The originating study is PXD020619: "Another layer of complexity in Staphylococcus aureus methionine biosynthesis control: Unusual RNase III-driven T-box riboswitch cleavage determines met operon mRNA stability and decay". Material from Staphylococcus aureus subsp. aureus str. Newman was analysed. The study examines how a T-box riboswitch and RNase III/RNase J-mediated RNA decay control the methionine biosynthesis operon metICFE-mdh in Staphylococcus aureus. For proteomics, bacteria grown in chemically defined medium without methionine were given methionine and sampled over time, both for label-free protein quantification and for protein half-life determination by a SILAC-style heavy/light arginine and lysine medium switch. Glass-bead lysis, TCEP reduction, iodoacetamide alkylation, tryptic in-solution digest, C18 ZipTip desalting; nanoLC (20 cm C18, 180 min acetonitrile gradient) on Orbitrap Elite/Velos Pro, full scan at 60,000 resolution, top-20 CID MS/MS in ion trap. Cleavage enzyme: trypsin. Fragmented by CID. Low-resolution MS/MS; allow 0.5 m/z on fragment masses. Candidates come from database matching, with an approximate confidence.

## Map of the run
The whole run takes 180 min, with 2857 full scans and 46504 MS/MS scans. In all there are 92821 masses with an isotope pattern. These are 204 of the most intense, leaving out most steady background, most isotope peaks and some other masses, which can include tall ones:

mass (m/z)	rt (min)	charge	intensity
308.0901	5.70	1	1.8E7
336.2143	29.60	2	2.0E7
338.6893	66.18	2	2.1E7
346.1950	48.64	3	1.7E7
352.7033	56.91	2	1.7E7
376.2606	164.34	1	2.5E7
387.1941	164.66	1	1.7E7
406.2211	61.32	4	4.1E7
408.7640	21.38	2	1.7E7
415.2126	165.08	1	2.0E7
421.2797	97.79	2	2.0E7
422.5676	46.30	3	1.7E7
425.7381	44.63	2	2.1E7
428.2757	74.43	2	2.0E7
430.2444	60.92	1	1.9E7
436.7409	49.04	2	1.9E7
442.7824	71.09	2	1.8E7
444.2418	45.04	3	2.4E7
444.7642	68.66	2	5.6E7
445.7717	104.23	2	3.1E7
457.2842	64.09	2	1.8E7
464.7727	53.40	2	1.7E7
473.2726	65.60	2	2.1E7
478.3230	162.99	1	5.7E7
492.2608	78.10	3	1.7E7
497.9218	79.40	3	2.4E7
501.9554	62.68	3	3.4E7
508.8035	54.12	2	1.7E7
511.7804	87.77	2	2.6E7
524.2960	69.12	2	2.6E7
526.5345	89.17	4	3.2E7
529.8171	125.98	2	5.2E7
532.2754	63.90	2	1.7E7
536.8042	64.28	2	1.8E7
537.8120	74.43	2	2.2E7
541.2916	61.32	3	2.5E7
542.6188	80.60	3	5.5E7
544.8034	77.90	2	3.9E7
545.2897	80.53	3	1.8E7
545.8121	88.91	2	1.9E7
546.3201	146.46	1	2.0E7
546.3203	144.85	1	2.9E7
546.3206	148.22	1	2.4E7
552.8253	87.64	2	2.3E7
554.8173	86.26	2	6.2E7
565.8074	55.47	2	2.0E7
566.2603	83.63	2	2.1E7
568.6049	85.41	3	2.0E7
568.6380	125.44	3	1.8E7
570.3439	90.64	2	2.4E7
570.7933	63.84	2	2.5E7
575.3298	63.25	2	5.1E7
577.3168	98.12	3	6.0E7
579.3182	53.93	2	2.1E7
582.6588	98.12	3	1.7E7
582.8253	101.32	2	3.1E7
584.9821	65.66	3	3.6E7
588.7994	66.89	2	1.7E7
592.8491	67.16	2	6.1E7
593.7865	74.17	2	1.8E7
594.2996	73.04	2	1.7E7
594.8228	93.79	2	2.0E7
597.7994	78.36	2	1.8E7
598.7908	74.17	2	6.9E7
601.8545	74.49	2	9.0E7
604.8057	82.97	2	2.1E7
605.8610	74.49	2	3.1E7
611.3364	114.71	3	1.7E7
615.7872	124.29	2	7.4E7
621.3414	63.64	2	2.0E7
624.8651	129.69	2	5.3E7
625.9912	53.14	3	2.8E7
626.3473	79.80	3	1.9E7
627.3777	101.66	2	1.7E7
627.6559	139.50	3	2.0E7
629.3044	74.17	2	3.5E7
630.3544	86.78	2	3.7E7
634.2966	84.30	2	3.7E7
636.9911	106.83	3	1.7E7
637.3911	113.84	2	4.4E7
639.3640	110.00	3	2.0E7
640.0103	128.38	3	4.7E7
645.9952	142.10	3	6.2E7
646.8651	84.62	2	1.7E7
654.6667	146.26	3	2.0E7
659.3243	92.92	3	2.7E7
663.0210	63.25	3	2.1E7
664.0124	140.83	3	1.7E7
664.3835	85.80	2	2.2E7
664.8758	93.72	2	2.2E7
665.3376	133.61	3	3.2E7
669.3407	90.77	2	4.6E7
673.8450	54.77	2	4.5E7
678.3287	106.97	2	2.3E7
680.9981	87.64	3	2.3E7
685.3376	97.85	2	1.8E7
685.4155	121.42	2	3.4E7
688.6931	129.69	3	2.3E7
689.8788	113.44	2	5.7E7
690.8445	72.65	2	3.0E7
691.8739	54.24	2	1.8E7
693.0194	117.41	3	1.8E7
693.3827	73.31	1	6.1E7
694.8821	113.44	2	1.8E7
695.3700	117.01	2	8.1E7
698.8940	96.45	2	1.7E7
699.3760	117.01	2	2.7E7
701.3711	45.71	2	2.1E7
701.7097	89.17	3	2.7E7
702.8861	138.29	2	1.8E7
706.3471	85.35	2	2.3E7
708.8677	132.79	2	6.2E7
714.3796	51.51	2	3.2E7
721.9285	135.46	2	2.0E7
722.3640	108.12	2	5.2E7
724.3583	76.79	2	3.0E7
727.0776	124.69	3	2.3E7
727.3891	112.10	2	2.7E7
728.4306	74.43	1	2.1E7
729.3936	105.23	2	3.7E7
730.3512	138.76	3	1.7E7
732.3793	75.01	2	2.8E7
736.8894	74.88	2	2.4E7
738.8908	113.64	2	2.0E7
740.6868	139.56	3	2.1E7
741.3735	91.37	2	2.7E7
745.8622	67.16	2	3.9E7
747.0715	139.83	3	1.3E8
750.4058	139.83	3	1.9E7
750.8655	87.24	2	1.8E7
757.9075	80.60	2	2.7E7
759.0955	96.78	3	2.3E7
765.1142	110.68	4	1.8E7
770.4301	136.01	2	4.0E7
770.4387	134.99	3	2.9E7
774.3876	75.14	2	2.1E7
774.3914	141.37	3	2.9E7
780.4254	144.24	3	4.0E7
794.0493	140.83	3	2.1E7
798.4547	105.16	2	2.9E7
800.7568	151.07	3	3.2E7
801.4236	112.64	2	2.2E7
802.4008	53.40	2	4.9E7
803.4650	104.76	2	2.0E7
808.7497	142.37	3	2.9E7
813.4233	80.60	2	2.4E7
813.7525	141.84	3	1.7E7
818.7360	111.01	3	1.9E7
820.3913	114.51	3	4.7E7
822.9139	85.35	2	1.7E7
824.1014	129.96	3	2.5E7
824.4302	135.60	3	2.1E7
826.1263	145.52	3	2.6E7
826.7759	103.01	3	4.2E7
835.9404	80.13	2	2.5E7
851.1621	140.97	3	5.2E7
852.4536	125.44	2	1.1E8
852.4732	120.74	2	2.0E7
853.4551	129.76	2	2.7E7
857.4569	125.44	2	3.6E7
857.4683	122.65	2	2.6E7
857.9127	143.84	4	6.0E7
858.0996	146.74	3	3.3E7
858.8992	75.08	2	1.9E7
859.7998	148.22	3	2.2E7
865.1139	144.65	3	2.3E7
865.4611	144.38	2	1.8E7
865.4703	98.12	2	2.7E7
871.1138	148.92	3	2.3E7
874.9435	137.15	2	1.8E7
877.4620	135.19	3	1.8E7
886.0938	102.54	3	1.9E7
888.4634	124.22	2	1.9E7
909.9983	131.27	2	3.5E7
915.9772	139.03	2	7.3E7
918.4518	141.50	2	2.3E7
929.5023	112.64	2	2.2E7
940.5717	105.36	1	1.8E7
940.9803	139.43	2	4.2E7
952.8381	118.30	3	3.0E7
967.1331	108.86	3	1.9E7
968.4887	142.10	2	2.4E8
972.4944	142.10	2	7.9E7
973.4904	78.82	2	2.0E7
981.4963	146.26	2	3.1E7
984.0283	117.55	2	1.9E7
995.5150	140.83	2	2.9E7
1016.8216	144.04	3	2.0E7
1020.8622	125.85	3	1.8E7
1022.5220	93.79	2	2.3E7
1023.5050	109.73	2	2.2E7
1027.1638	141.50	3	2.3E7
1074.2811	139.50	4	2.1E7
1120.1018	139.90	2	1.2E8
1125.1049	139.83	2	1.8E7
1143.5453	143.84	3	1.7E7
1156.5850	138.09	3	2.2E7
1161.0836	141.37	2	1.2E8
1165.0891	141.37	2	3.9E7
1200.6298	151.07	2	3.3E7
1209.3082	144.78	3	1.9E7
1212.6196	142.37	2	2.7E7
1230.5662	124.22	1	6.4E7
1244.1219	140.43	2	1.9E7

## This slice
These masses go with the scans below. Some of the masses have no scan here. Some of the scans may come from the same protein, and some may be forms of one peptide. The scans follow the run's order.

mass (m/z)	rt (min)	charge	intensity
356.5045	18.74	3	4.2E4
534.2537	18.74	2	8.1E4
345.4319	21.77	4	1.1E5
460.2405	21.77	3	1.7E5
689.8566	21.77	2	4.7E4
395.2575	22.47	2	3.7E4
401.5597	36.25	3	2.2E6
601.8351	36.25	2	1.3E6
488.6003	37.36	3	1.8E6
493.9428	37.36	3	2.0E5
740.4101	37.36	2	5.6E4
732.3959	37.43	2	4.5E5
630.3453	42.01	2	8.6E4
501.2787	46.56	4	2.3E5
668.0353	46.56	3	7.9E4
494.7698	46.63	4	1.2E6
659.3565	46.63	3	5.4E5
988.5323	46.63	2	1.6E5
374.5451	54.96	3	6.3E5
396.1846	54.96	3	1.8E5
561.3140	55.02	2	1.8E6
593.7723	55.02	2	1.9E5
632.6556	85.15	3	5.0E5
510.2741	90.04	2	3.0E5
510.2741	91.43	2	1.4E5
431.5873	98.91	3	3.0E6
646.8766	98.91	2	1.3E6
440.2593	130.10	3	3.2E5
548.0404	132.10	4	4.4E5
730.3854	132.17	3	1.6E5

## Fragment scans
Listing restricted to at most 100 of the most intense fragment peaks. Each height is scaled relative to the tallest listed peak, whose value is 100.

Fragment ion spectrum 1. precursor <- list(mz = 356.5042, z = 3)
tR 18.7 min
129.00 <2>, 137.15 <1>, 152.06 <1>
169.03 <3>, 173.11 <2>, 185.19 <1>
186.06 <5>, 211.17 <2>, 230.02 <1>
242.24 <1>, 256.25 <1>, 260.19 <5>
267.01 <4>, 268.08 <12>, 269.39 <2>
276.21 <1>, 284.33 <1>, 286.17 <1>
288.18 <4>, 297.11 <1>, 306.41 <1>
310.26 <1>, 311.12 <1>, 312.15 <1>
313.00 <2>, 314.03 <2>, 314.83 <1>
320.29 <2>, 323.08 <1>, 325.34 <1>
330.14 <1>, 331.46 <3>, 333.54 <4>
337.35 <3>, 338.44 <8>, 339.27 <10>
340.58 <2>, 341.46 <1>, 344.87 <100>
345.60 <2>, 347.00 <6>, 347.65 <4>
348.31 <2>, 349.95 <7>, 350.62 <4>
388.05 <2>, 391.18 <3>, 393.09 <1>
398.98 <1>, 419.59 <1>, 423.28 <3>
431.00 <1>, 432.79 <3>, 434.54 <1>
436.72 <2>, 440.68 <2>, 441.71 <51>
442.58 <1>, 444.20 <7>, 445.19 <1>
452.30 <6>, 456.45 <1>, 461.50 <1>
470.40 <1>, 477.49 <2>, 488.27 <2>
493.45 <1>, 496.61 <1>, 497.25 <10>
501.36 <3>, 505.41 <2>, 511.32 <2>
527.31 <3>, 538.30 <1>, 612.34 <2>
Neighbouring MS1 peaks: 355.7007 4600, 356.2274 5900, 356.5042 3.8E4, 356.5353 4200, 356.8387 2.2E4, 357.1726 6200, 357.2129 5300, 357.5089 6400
Ions assigned: b2-17 (169.03); b2 (186.06); y6(2+) (391.18); y3 (423.28); y7(2+) (441.71)
Candidates, best first: {"GQTDKDFEK": 0.99}

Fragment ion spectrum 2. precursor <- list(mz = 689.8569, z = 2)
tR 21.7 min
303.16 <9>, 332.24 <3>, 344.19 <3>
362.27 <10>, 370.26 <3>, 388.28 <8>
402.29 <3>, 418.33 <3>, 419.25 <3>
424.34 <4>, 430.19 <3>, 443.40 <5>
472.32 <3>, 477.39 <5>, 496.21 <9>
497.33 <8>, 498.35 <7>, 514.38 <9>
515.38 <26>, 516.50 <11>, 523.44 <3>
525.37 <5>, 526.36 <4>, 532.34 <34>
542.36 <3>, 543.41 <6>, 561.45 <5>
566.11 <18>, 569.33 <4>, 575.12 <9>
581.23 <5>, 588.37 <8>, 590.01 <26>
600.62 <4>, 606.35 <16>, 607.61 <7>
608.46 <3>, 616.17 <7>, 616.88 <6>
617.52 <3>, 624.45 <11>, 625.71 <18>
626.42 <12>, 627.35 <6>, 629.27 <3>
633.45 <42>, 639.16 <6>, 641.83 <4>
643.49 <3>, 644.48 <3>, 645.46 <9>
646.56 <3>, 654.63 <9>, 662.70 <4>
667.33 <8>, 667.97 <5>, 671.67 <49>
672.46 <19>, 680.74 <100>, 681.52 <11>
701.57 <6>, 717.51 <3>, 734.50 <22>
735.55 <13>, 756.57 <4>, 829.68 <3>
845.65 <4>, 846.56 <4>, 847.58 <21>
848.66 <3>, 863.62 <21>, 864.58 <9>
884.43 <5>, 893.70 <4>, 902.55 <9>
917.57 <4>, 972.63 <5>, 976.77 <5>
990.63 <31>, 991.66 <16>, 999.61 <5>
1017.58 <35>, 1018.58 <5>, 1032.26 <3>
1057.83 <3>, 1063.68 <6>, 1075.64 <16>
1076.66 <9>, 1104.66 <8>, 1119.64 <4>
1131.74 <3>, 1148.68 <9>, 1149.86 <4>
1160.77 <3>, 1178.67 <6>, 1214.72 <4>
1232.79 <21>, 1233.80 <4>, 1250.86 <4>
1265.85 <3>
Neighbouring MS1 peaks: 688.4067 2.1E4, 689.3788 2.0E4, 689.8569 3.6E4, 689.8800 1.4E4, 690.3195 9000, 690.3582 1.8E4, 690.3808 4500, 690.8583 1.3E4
Ions assigned: y3 (362.27); y4 (477.39); b5-18 (514.38); b5 (532.34); y5-18 (588.37); y10(2+) (590.01); y5 (606.35); y11-18(2+) (624.45); y11(2+) (633.45); b6 (645.46); b6 iso1 (646.56); p-18(2+) (680.74); y6-17 (717.51); y6 (734.50); y6 iso1 (735.55); y7 (847.58); y7 iso1 (848.66); b8-18 (884.43); b8 (902.55); b9-18 (999.61); b9 (1017.58); b9 iso1 (1018.58); y9 (1063.68); b10 (1104.66); y10 (1178.67); b11-18 (1214.72); b11 (1232.79); b11 iso1 (1233.80)
Candidates, best first: {"ISDSEIKEDSKK": 0.99}

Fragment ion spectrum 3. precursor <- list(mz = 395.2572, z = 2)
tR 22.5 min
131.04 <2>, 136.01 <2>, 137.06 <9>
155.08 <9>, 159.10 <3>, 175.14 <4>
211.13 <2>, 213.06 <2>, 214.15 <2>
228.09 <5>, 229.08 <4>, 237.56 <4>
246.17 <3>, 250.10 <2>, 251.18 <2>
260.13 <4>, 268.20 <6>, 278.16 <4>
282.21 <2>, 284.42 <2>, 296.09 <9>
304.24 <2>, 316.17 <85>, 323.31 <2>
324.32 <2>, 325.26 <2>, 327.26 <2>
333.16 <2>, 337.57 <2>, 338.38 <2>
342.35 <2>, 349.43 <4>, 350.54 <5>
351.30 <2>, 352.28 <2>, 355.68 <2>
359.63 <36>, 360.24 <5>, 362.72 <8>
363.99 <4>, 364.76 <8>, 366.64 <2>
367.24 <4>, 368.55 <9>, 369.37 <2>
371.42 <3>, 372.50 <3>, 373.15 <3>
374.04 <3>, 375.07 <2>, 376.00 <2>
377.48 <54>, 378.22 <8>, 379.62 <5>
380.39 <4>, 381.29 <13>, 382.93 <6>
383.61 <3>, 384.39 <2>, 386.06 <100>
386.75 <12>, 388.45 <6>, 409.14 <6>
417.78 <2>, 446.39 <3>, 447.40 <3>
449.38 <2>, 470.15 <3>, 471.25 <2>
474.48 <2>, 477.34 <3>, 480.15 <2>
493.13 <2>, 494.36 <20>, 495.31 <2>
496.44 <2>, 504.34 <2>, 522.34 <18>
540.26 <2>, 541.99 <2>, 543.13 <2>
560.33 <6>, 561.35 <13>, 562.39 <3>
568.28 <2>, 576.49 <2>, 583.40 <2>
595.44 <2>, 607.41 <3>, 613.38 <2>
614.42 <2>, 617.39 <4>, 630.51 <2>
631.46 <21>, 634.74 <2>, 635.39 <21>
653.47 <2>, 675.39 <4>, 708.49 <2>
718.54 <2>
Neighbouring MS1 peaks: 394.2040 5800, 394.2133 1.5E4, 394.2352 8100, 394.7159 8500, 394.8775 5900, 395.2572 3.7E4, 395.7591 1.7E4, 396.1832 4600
Ions assigned: y1-18 (137.06); y1 (155.08); b2 (159.10); b3-18 (278.16); b3 (296.09); y5(2+) (316.17); y6(2+) (359.63); y3 (381.29); p-18(2+) (386.06); b4 (409.14); y4-17 (477.34); y4 (494.36); y4 iso1 (495.31); b5-18 (504.34); b5 (522.34); b6-18 (617.39); y5 (631.46); b6 (635.39); y6 (718.54)
Candidates, best first: {"ASHILIK[+8.0142]": 0.99}

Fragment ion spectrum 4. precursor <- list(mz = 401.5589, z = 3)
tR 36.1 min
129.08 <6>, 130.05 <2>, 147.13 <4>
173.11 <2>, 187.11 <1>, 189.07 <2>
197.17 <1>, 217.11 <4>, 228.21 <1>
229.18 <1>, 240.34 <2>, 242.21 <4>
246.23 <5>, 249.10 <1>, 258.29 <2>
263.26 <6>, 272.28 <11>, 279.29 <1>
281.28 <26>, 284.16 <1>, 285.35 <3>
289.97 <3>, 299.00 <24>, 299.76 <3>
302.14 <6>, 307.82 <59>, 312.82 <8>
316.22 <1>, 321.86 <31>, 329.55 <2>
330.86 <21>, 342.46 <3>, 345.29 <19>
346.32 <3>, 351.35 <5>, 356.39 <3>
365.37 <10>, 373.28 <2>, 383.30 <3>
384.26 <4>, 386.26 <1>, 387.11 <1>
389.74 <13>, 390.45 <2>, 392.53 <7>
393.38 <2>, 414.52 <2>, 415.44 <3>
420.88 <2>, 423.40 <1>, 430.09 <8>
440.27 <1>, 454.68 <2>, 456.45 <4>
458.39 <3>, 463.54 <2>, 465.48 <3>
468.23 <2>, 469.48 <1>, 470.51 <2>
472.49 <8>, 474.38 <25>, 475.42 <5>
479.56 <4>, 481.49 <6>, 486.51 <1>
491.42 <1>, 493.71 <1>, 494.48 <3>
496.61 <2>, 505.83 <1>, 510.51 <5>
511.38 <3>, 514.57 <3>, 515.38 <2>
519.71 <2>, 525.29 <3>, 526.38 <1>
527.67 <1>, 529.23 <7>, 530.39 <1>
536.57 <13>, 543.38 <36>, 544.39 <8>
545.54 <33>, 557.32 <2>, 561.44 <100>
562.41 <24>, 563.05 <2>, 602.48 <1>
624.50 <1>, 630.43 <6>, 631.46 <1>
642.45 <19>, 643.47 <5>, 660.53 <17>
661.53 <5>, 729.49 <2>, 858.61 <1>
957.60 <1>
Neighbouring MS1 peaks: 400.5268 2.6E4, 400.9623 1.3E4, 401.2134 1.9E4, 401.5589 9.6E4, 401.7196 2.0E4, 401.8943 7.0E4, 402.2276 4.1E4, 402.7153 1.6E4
Ions assigned: y1 (147.13); b2 (242.21); y2 (246.23); b5(2+) or y5-18(2+) (272.28); y5(2+) (281.28); b6-18(2+) (312.82); b6(2+) (321.86); y6(2+) (330.86); y3 (345.29); b7(2+) (365.37); y4-18 (456.45); y4 (474.38); y4 iso1 (475.42); y9(2+) (481.49); y10-18(2+) (536.57); b5 (543.38); y10(2+) (545.54); y5 (561.44); y5 iso1 (562.41); b6 (642.45); y6 (660.53); y6 iso1 (661.53)
Candidates, best first: {"LKDGEVSEVVK": 0.99}

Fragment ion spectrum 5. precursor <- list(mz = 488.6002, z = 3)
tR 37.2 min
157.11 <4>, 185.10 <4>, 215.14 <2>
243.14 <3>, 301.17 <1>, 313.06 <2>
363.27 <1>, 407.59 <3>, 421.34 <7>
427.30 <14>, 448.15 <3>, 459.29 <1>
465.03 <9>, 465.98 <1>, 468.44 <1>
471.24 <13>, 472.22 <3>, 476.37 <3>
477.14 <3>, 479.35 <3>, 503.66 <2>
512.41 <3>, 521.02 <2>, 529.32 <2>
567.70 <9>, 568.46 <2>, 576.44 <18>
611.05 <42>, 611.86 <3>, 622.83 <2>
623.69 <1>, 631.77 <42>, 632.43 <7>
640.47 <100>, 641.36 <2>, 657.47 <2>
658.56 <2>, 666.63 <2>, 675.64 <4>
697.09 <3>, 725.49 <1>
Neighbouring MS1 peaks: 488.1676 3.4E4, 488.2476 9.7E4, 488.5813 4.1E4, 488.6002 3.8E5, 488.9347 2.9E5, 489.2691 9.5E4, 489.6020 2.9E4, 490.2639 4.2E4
Ions assigned: b2 (185.10); y11(3+) (427.30); y12(3+) (465.03); y9(2+) (512.41); y10-18(2+) or y10-17(2+) (567.70); y10(2+) (576.44); y11-18(2+) or y11-17(2+) (631.77); y11(2+) (640.47); y12(2+) (697.09)
Candidates, best first: {"ALQQQGLTADKYK": 0.99}

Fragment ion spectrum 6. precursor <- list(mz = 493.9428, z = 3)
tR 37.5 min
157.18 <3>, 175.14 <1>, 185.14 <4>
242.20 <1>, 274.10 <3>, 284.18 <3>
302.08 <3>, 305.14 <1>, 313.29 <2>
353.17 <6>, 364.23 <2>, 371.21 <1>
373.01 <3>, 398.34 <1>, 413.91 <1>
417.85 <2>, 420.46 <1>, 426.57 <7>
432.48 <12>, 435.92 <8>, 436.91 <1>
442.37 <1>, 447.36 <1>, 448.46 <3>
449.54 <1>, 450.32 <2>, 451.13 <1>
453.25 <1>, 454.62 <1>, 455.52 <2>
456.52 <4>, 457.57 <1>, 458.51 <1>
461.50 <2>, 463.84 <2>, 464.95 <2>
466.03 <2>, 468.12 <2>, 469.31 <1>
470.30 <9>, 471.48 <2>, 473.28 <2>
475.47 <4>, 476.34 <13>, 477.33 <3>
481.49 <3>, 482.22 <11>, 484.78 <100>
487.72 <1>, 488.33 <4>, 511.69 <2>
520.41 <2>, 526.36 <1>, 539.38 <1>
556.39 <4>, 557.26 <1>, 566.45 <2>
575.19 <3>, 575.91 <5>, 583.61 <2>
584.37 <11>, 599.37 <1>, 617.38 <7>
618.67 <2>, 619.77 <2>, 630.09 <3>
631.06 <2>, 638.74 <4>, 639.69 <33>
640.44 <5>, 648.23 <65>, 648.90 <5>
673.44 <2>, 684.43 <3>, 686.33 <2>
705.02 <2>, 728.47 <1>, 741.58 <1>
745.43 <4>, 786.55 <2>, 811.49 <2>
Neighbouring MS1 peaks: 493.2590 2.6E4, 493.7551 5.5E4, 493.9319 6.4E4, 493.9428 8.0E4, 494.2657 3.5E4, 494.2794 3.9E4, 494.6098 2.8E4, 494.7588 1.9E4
Compared with scan 5, the neutral mass is about 16.03 Da heavier. The peaks in common include that scan's b2. Moved by the same mass, divided by the ion's charge: scan 5's y9(2+) to 520.41, y10(2+) to 584.37, y11(2+) to 648.23, y11(3+) to 432.48, y12(3+) to 470.30.
Ions assigned: b2 (185.14); y11(3+) (432.48); y12(3+) (470.30); y9(2+) (520.41); y10(2+) (584.37); y5 (640.44); y11(2+) (648.23)
Candidates, best first: {"ALQQQGLTADK[+8.0142]YK[+8.0142]": 0.99}

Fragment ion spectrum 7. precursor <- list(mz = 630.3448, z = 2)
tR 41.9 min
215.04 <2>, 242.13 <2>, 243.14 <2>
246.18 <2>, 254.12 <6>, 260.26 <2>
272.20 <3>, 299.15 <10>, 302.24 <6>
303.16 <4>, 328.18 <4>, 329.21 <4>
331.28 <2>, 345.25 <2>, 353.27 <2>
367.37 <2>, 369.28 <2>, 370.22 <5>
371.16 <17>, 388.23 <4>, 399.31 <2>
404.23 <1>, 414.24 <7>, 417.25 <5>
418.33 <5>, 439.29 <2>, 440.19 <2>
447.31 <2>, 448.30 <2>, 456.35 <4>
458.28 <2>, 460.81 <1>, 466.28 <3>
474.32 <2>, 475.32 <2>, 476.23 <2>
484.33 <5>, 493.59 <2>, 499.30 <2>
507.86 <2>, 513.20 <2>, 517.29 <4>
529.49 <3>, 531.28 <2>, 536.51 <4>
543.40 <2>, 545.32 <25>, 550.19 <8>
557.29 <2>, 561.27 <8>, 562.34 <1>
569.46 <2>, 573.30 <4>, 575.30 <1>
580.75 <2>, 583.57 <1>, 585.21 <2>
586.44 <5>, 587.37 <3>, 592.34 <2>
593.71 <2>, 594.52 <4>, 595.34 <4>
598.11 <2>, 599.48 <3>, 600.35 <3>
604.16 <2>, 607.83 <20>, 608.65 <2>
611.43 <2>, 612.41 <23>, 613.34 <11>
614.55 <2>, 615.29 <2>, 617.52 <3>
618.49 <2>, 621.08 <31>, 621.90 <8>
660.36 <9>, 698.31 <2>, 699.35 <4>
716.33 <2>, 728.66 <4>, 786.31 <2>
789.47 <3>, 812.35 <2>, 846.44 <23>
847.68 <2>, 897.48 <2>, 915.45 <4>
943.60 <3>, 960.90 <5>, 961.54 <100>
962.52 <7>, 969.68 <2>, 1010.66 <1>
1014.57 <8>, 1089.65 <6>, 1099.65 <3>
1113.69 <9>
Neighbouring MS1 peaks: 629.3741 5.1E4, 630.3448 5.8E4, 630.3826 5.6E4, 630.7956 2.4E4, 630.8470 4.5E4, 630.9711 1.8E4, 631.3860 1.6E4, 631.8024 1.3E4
Against scan 4, the neutral mass is about 57.02 Da heavier. The peaks in common include that scan's y5, y6 and y10(2+). Moved by the same mass: that scan's b2 to 299.15, b6 to 699.35.
Ions assigned: b2 (299.15); y3-17 (328.18); b3 (414.24); y4-18 (456.35); y5-18 (543.40); y10(2+) (545.32); y5 (561.27); y5 iso1 (562.34); p-18(2+) (621.08); y6 (660.36); b6 (699.35); y7 (789.47); y8 (846.44); b8 (915.45); y9 (961.54); y9 iso1 (962.52); b9 (1014.57); y10 (1089.65); b10 (1113.69)
Candidates, best first: {"[+57.0215]-LKDGEVSEVVK": 0.85}

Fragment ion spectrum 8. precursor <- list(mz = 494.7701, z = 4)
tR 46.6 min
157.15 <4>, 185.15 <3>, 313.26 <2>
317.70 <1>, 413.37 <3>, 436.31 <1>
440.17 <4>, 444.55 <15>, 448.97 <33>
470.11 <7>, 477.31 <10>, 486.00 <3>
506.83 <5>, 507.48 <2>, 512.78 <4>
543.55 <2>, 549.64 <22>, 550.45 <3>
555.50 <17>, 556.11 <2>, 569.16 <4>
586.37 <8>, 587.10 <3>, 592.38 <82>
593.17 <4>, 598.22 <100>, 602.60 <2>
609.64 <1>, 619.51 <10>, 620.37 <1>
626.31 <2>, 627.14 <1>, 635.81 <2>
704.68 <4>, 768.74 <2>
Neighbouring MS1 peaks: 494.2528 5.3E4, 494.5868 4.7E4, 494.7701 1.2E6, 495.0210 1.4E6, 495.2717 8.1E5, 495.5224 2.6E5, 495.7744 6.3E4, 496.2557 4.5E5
Against scan 5, the neutral mass is about 512.27 Da heavier. Shared peaks include that scan's b2. Shifted by that mass, divided by the ion's charge: scan 5's y11(3+) to 598.22 (y15(3+) here), y12(3+) to 635.81 (y16(3+) here).
Ions assigned: b2 (185.15); b3 (313.26); y12(3+) (470.11); y13(3+) (512.78); y14-18(3+) or y14-17(3+) (549.64); y14(3+) (555.50); y15-18(3+) or y15-17(3+) (592.38); y15(3+) (598.22); y10(2+) (619.51); y16(3+) (635.81); y12(2+) (704.68)
Candidates, best first: {"ALQQQGLTADKYKENLR": 0.99}

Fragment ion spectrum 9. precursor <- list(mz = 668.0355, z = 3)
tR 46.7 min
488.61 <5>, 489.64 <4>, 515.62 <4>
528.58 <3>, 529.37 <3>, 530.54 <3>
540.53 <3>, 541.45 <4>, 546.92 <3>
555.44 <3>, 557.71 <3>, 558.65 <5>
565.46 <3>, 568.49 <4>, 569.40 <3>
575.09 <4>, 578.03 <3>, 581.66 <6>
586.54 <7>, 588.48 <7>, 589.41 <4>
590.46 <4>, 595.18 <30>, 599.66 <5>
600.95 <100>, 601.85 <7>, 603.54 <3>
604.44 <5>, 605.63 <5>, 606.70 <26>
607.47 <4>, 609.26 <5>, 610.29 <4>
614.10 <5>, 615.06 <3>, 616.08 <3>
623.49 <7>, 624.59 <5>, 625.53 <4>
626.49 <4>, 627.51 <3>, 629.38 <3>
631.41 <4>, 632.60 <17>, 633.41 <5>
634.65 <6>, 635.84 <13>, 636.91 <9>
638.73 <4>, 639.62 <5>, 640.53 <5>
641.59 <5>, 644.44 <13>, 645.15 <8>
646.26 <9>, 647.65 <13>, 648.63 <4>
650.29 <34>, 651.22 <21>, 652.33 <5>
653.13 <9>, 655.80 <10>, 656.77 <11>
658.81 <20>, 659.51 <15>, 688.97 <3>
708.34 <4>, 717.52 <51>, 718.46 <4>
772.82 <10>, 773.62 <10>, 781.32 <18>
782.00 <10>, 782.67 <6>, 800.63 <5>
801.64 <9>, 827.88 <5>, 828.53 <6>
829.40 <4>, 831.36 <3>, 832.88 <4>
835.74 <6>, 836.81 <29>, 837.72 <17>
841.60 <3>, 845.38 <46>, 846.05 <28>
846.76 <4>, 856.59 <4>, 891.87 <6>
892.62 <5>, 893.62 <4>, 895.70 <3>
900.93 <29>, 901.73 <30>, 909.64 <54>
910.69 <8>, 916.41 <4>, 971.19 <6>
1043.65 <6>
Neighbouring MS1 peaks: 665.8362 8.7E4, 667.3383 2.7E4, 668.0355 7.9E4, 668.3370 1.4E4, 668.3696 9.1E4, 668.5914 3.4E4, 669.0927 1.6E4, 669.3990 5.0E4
Ions assigned: y15(3+) or b16(3+) (606.70); y10(2+) (632.60); y12(2+) (717.52); y13(2+) (781.32); y14(2+) (845.38); y15(2+) or b16(2+) (909.64)
Candidates, best first: {"ALQQQGLTADK[+8.0142]YK[+8.0142]ENLR[+10.0083]": 0.99}

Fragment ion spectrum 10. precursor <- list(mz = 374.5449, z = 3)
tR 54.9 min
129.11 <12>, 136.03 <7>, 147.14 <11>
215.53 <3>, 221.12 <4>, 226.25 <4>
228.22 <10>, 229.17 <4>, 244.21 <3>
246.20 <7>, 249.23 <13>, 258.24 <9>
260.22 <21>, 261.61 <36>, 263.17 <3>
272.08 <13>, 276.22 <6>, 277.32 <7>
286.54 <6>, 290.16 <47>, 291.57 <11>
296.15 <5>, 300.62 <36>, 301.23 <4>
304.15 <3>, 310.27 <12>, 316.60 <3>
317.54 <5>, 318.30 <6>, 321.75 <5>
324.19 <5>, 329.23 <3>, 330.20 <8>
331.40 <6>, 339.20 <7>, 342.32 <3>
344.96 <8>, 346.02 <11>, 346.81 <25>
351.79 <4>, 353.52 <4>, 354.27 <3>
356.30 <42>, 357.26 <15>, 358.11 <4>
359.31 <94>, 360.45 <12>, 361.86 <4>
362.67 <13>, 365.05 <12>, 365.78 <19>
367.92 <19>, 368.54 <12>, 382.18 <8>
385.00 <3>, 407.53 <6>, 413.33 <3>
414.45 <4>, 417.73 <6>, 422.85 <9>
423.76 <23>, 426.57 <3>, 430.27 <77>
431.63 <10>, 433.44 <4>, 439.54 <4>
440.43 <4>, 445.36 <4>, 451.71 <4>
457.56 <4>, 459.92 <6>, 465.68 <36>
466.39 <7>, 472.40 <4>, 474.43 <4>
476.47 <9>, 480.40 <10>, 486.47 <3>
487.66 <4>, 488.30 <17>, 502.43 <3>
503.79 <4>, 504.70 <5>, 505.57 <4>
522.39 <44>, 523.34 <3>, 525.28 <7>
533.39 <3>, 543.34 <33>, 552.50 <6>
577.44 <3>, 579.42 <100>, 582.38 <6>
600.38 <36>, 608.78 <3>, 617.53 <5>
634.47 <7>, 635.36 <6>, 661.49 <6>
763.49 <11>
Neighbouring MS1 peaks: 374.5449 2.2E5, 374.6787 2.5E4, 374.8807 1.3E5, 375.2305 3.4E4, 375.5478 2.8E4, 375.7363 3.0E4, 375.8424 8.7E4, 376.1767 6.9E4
Ions assigned: y1-18 (129.11); imm(Y) (136.03); y1 (147.14); b2 (244.21); y2 (260.22); b5(2+) (272.08); y5(2+) (290.16); b6(2+) (300.62); b3 (301.23); y6(2+) (346.81); y3 (359.31); y3 iso1 (360.45); b7(2+) (382.18); b8-18(2+) (422.85); b4 (430.27); b9(2+) or y9-18(2+) (488.30); y4 (522.39); y4 iso1 (523.34); b5 (543.34); y5 (579.42); b6 (600.38); b7 (763.49)
Candidates, best first: {"KDGELGYVLK": 0.99}

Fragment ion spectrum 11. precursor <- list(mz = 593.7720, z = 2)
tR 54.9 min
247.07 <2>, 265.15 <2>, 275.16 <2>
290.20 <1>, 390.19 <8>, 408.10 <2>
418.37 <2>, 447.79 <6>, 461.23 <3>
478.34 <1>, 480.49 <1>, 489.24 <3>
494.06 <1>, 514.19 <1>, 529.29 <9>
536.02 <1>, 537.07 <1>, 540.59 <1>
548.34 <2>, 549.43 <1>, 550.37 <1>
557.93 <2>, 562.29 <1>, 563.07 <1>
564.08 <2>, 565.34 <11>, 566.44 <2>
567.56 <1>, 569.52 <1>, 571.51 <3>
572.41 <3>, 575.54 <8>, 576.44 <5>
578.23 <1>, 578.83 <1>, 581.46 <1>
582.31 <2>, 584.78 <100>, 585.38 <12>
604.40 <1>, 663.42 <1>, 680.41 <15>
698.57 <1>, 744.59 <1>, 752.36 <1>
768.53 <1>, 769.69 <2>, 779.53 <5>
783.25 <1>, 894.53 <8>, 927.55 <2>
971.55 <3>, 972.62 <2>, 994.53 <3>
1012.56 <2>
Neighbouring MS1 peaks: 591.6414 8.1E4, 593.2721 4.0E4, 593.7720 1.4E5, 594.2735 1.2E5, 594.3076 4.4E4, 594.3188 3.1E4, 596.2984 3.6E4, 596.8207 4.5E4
Ions assigned: b3-18 (390.19); b3 (408.10); y7(2+) (447.79); b4-18 (489.24); y8(2+) (529.29); y4-17 (548.34); y4 (565.34); y4 iso1 (566.44); p-18(2+) (584.78); y5 (680.41); y6 (779.53); y7 (894.53); b8-18 (994.53); b8 (1012.56)
Candidates, best first: {"EYDVDFKDR": 0.99}

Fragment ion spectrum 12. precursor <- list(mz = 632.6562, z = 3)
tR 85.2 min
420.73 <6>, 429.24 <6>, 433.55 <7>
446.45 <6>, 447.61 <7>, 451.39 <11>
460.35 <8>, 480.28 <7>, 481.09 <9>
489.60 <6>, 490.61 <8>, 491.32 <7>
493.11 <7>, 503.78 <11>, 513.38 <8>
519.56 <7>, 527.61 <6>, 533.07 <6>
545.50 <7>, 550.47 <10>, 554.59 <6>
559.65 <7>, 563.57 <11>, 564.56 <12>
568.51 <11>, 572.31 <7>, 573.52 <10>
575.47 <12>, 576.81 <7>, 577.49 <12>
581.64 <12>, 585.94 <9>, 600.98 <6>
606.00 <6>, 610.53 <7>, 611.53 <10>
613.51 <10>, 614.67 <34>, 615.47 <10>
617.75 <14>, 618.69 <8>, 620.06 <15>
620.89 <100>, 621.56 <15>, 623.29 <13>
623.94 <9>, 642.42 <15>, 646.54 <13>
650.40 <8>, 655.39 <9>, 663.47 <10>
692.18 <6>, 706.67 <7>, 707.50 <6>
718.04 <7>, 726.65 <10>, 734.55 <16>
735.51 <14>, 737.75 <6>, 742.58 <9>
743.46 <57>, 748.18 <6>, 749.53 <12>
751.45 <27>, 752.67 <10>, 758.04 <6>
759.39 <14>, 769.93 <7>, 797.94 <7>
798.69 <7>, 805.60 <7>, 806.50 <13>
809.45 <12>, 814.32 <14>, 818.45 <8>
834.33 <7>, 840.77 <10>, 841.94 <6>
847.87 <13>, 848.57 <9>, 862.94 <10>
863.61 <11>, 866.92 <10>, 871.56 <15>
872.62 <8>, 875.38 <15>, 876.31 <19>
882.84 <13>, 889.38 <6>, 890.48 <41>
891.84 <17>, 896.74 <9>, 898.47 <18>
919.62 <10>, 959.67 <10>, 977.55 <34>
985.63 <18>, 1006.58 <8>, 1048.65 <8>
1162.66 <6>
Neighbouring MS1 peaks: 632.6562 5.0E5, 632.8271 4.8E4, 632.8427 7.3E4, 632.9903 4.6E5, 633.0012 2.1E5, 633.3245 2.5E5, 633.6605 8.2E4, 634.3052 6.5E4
Ions assigned: b11(2+) (573.52); y10(2+) (585.94); y11(2+) (620.89); b12(2+) (623.94); y5 (650.40); b6 (655.39); y6 (751.45); b15(2+) (818.45); y15(2+) (863.61); y7 (898.47); y8 (985.63)
Candidates, best first: {"IGKDQIANASFTEM[+15.9949]LNK": 0.99}

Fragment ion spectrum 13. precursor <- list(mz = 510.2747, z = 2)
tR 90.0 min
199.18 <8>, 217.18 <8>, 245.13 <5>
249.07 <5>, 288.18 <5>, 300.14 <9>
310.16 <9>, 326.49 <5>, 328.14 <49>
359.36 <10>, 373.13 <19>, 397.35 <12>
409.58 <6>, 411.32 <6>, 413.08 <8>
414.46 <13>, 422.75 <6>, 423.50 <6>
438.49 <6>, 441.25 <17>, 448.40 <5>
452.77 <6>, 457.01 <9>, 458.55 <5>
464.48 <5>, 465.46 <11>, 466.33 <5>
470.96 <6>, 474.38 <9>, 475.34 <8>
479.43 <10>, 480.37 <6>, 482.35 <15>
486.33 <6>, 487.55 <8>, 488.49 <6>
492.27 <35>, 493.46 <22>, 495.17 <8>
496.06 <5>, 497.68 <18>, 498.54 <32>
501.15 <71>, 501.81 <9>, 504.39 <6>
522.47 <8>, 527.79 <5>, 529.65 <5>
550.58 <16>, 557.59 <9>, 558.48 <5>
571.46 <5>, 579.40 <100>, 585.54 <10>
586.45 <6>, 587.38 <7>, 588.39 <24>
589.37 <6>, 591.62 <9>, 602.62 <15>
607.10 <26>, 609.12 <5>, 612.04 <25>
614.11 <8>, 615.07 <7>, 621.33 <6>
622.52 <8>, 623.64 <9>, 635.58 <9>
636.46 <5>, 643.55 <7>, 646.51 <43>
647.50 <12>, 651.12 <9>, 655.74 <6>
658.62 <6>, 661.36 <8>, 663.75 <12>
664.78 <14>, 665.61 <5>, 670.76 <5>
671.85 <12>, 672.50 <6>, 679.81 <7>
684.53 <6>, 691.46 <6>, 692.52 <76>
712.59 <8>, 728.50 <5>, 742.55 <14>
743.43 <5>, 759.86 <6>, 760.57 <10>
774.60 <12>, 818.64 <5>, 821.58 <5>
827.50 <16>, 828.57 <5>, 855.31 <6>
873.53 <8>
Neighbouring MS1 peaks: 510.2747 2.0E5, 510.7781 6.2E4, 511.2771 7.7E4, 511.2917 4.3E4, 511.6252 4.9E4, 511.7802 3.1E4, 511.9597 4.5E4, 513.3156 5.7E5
Compared with scan 10, the neutral mass is about 102.08 Da lighter. Recurring here: scan 10's y3, y4 and y5. Shifted by that mass: scan 10's b3 to 199.18 (b2 here), b4 to 328.14 (b3 here), b5 to 441.25 (b4 here), b7 to 661.36 (b6 here).
Ions assigned: b2 (199.18); a3 (300.14); b3-18 (310.16); b3 (328.14); y3 (359.36); b4 (441.25); p-18(2+) (501.15); y4 (522.47); y5 (579.40); b6 (661.36); y6 (692.52); y7 (821.58); b8 (873.53)
Candidates, best first: {"[+26.0157]-DGELGYVLK": 0.70}

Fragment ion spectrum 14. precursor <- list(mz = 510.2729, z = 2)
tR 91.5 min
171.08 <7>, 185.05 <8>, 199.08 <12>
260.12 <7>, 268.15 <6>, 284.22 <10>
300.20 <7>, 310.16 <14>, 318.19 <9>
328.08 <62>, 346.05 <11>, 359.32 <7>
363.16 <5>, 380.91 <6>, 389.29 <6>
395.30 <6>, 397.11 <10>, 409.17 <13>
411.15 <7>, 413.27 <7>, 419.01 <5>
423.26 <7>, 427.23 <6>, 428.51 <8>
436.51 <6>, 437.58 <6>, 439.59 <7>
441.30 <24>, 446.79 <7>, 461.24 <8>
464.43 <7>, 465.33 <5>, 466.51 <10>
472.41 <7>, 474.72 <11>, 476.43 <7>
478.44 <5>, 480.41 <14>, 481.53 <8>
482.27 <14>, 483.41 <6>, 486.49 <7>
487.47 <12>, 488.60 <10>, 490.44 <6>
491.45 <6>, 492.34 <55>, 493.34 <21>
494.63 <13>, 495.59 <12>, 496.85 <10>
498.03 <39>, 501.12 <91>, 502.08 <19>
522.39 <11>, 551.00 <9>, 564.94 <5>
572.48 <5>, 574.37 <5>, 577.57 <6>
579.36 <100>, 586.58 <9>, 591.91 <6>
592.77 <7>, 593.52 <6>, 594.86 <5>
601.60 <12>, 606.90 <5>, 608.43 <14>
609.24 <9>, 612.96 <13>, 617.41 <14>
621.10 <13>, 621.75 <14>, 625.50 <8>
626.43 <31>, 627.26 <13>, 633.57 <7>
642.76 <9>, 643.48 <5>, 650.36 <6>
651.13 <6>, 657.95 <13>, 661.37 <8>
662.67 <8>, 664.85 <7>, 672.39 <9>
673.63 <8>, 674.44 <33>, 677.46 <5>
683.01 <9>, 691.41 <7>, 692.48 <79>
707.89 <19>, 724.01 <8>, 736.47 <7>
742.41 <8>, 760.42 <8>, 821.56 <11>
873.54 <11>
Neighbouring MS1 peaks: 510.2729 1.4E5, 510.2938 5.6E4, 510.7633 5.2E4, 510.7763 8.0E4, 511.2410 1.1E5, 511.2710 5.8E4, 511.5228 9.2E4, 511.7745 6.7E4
Relative to scan 10, this peptide measures about 102.08 Da lighter. Shared peaks include scan 10's y2, y3, y4 and y5. Moved by the same mass: scan 10's b3 to 199.08 (b2 here), b4 to 328.08 (b3 here), b5 to 441.30 (b4 here), b7 to 661.37 (b6 here).
Ions assigned: a2 (171.08); b2 (199.08); y2 (260.12); a3 (300.20); b3-18 (310.16); b3 (328.08); y3 (359.32); b4-18 (423.26); b4 (441.30); p-18(2+) (501.12); y4 (522.39); y5 (579.36); b6 (661.37); y6 (692.48); b7-18 (742.41); b7 (760.42); y7 (821.56); b8 (873.54)
Candidates, best first: {"[+26.0157]-DGELGYVLK": 0.85}

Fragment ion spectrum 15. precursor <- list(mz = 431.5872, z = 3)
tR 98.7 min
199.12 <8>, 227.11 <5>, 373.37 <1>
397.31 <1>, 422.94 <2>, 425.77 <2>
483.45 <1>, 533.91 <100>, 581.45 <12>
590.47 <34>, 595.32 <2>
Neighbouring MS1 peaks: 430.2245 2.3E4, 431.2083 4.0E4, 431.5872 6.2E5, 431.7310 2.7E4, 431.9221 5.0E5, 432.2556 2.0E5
Ions assigned: a2 (199.12); b2 (227.11); y9(2+) (533.91); y10-18(2+) (581.45); y10(2+) (590.47)
Candidates, best first: {"LLTDAYKDLLK": 0.99}

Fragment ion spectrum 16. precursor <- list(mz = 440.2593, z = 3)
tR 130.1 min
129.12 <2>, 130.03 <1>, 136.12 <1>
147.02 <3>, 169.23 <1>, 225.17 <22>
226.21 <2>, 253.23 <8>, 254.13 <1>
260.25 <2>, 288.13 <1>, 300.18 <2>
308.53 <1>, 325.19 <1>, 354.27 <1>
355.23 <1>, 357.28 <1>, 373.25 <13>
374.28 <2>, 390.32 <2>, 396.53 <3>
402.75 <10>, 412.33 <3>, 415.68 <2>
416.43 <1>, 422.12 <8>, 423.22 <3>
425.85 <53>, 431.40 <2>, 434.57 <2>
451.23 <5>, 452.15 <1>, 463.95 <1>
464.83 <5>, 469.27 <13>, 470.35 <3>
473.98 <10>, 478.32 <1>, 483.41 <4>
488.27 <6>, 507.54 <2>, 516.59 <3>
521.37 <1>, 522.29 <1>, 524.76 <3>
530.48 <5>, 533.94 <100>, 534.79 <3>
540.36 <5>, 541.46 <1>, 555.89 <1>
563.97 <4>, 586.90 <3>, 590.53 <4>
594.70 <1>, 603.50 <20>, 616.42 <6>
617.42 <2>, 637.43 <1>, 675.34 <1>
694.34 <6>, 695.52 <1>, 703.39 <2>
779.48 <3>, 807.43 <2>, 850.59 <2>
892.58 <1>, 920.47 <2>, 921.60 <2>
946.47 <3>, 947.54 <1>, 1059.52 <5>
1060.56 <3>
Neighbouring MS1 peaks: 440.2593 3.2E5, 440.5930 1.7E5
Relative to scan 15, the neutral mass is about 26.02 Da heavier. Recurring here: scan 15's y9(2+) and y10(2+). Shifted by that mass: scan 15's b2 to 253.23.
Ions assigned: y1 (147.02); a2 (225.17); b2 (253.23); y3 (373.25); y3 iso1 (374.28); y6(2+) (390.32); y7(2+) (425.85); b4-18 (451.23); b4-18 iso1 (452.15); b8-18(2+) (464.83); b4 (469.27); b8(2+) (473.98); y8(2+) (483.41); y4 (488.27); y9-18(2+) (524.76); b9(2+) (530.48); y9(2+) (533.94); b5 (540.36); b5 iso1 (541.46); b10(2+) (586.90); y10(2+) (590.53); y5 (616.42); y5 iso1 (617.42); b6 (703.39); y6 (779.48); y7 (850.59); b8 (946.47); b8 iso1 (947.54); b9 (1059.52); b9 iso1 (1060.56)
Candidates, best first: {"[+26.0157]-LLTDAYKDLLK": 0.85}

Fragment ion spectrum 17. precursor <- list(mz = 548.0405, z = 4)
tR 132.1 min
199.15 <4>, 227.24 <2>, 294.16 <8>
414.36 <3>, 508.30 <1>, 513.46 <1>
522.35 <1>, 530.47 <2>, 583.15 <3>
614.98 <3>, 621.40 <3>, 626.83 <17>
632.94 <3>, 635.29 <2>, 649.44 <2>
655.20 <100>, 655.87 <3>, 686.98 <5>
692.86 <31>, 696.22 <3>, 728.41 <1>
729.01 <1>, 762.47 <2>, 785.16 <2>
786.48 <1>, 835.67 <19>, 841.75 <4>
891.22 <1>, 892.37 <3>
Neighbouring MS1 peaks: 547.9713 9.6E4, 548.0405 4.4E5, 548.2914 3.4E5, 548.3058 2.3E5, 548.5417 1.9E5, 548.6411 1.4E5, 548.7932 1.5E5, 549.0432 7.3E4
Ions assigned: a2 (199.15); b2 (227.24); y2 (294.16); y14(3+) (583.15); y15(3+) (621.40); b16(3+) (632.94); y16(3+) (655.20); y11(2+) or y17(3+) (692.86); b14(2+) (841.75)
Candidates, best first: {"LLTDAYKDLLKEYDVDFK": 0.99}

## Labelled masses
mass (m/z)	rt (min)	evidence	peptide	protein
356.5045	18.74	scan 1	GQTDKDFEK	prsA
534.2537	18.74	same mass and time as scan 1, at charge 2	GQTDKDFEK	prsA
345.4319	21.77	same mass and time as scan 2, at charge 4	ISDSEIKEDSKK	prsA
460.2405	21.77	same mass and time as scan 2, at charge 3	ISDSEIKEDSKK	prsA
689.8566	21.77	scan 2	ISDSEIKEDSKK	prsA
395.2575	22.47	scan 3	ASHILIK[+8.0142]	prsA
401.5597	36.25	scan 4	LKDGEVSEVVK	prsA
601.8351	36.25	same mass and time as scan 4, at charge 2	LKDGEVSEVVK	prsA
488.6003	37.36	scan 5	ALQQQGLTADKYK	prsA
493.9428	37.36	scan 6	ALQQQGLTADK[+8.0142]YK[+8.0142]	prsA
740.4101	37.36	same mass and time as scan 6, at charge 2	ALQQQGLTADK[+8.0142]YK[+8.0142]	prsA
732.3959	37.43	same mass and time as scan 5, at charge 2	ALQQQGLTADKYK	prsA
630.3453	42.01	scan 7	[+57.0215]-LKDGEVSEVVK	prsA
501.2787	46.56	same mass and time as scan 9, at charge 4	ALQQQGLTADK[+8.0142]YK[+8.0142]ENLR[+10.0083]	prsA
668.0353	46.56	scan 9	ALQQQGLTADK[+8.0142]YK[+8.0142]ENLR[+10.0083]	prsA
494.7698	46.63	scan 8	ALQQQGLTADKYKENLR	prsA
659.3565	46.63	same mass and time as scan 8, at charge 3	ALQQQGLTADKYKENLR	prsA
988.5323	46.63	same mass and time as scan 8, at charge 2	ALQQQGLTADKYKENLR	prsA
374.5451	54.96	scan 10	KDGELGYVLK	prsA
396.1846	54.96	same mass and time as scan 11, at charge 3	EYDVDFKDR	prsA
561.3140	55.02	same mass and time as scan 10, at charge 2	KDGELGYVLK	prsA
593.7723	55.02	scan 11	EYDVDFKDR	prsA
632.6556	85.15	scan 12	IGKDQIANASFTEM[+15.9949]LNK	prsA
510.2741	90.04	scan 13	[+26.0157]-DGELGYVLK (uncertain)	prsA, if the peptide is right
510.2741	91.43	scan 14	[+26.0157]-DGELGYVLK	prsA
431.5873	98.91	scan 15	LLTDAYKDLLK	prsA
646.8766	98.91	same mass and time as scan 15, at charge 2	LLTDAYKDLLK	prsA
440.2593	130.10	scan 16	[+26.0157]-LLTDAYKDLLK	prsA
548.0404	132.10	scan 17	LLTDAYKDLLKEYDVDFK	prsA
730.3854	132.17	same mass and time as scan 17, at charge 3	LLTDAYKDLLKEYDVDFK	prsA

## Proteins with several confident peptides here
- Scans 1, 2, 3, 4, 5, 6, 7, 8, 9, 10, 11, 12, 14, 15, 16 and 17: 12 peptides of Foldase protein PrsA (prsA, A6QI23). These scans cover residues 50-66, 101-117, 132-150, 200-218, 223-233 and 271-290 of its 320 residues. Scan 13 may belong here too.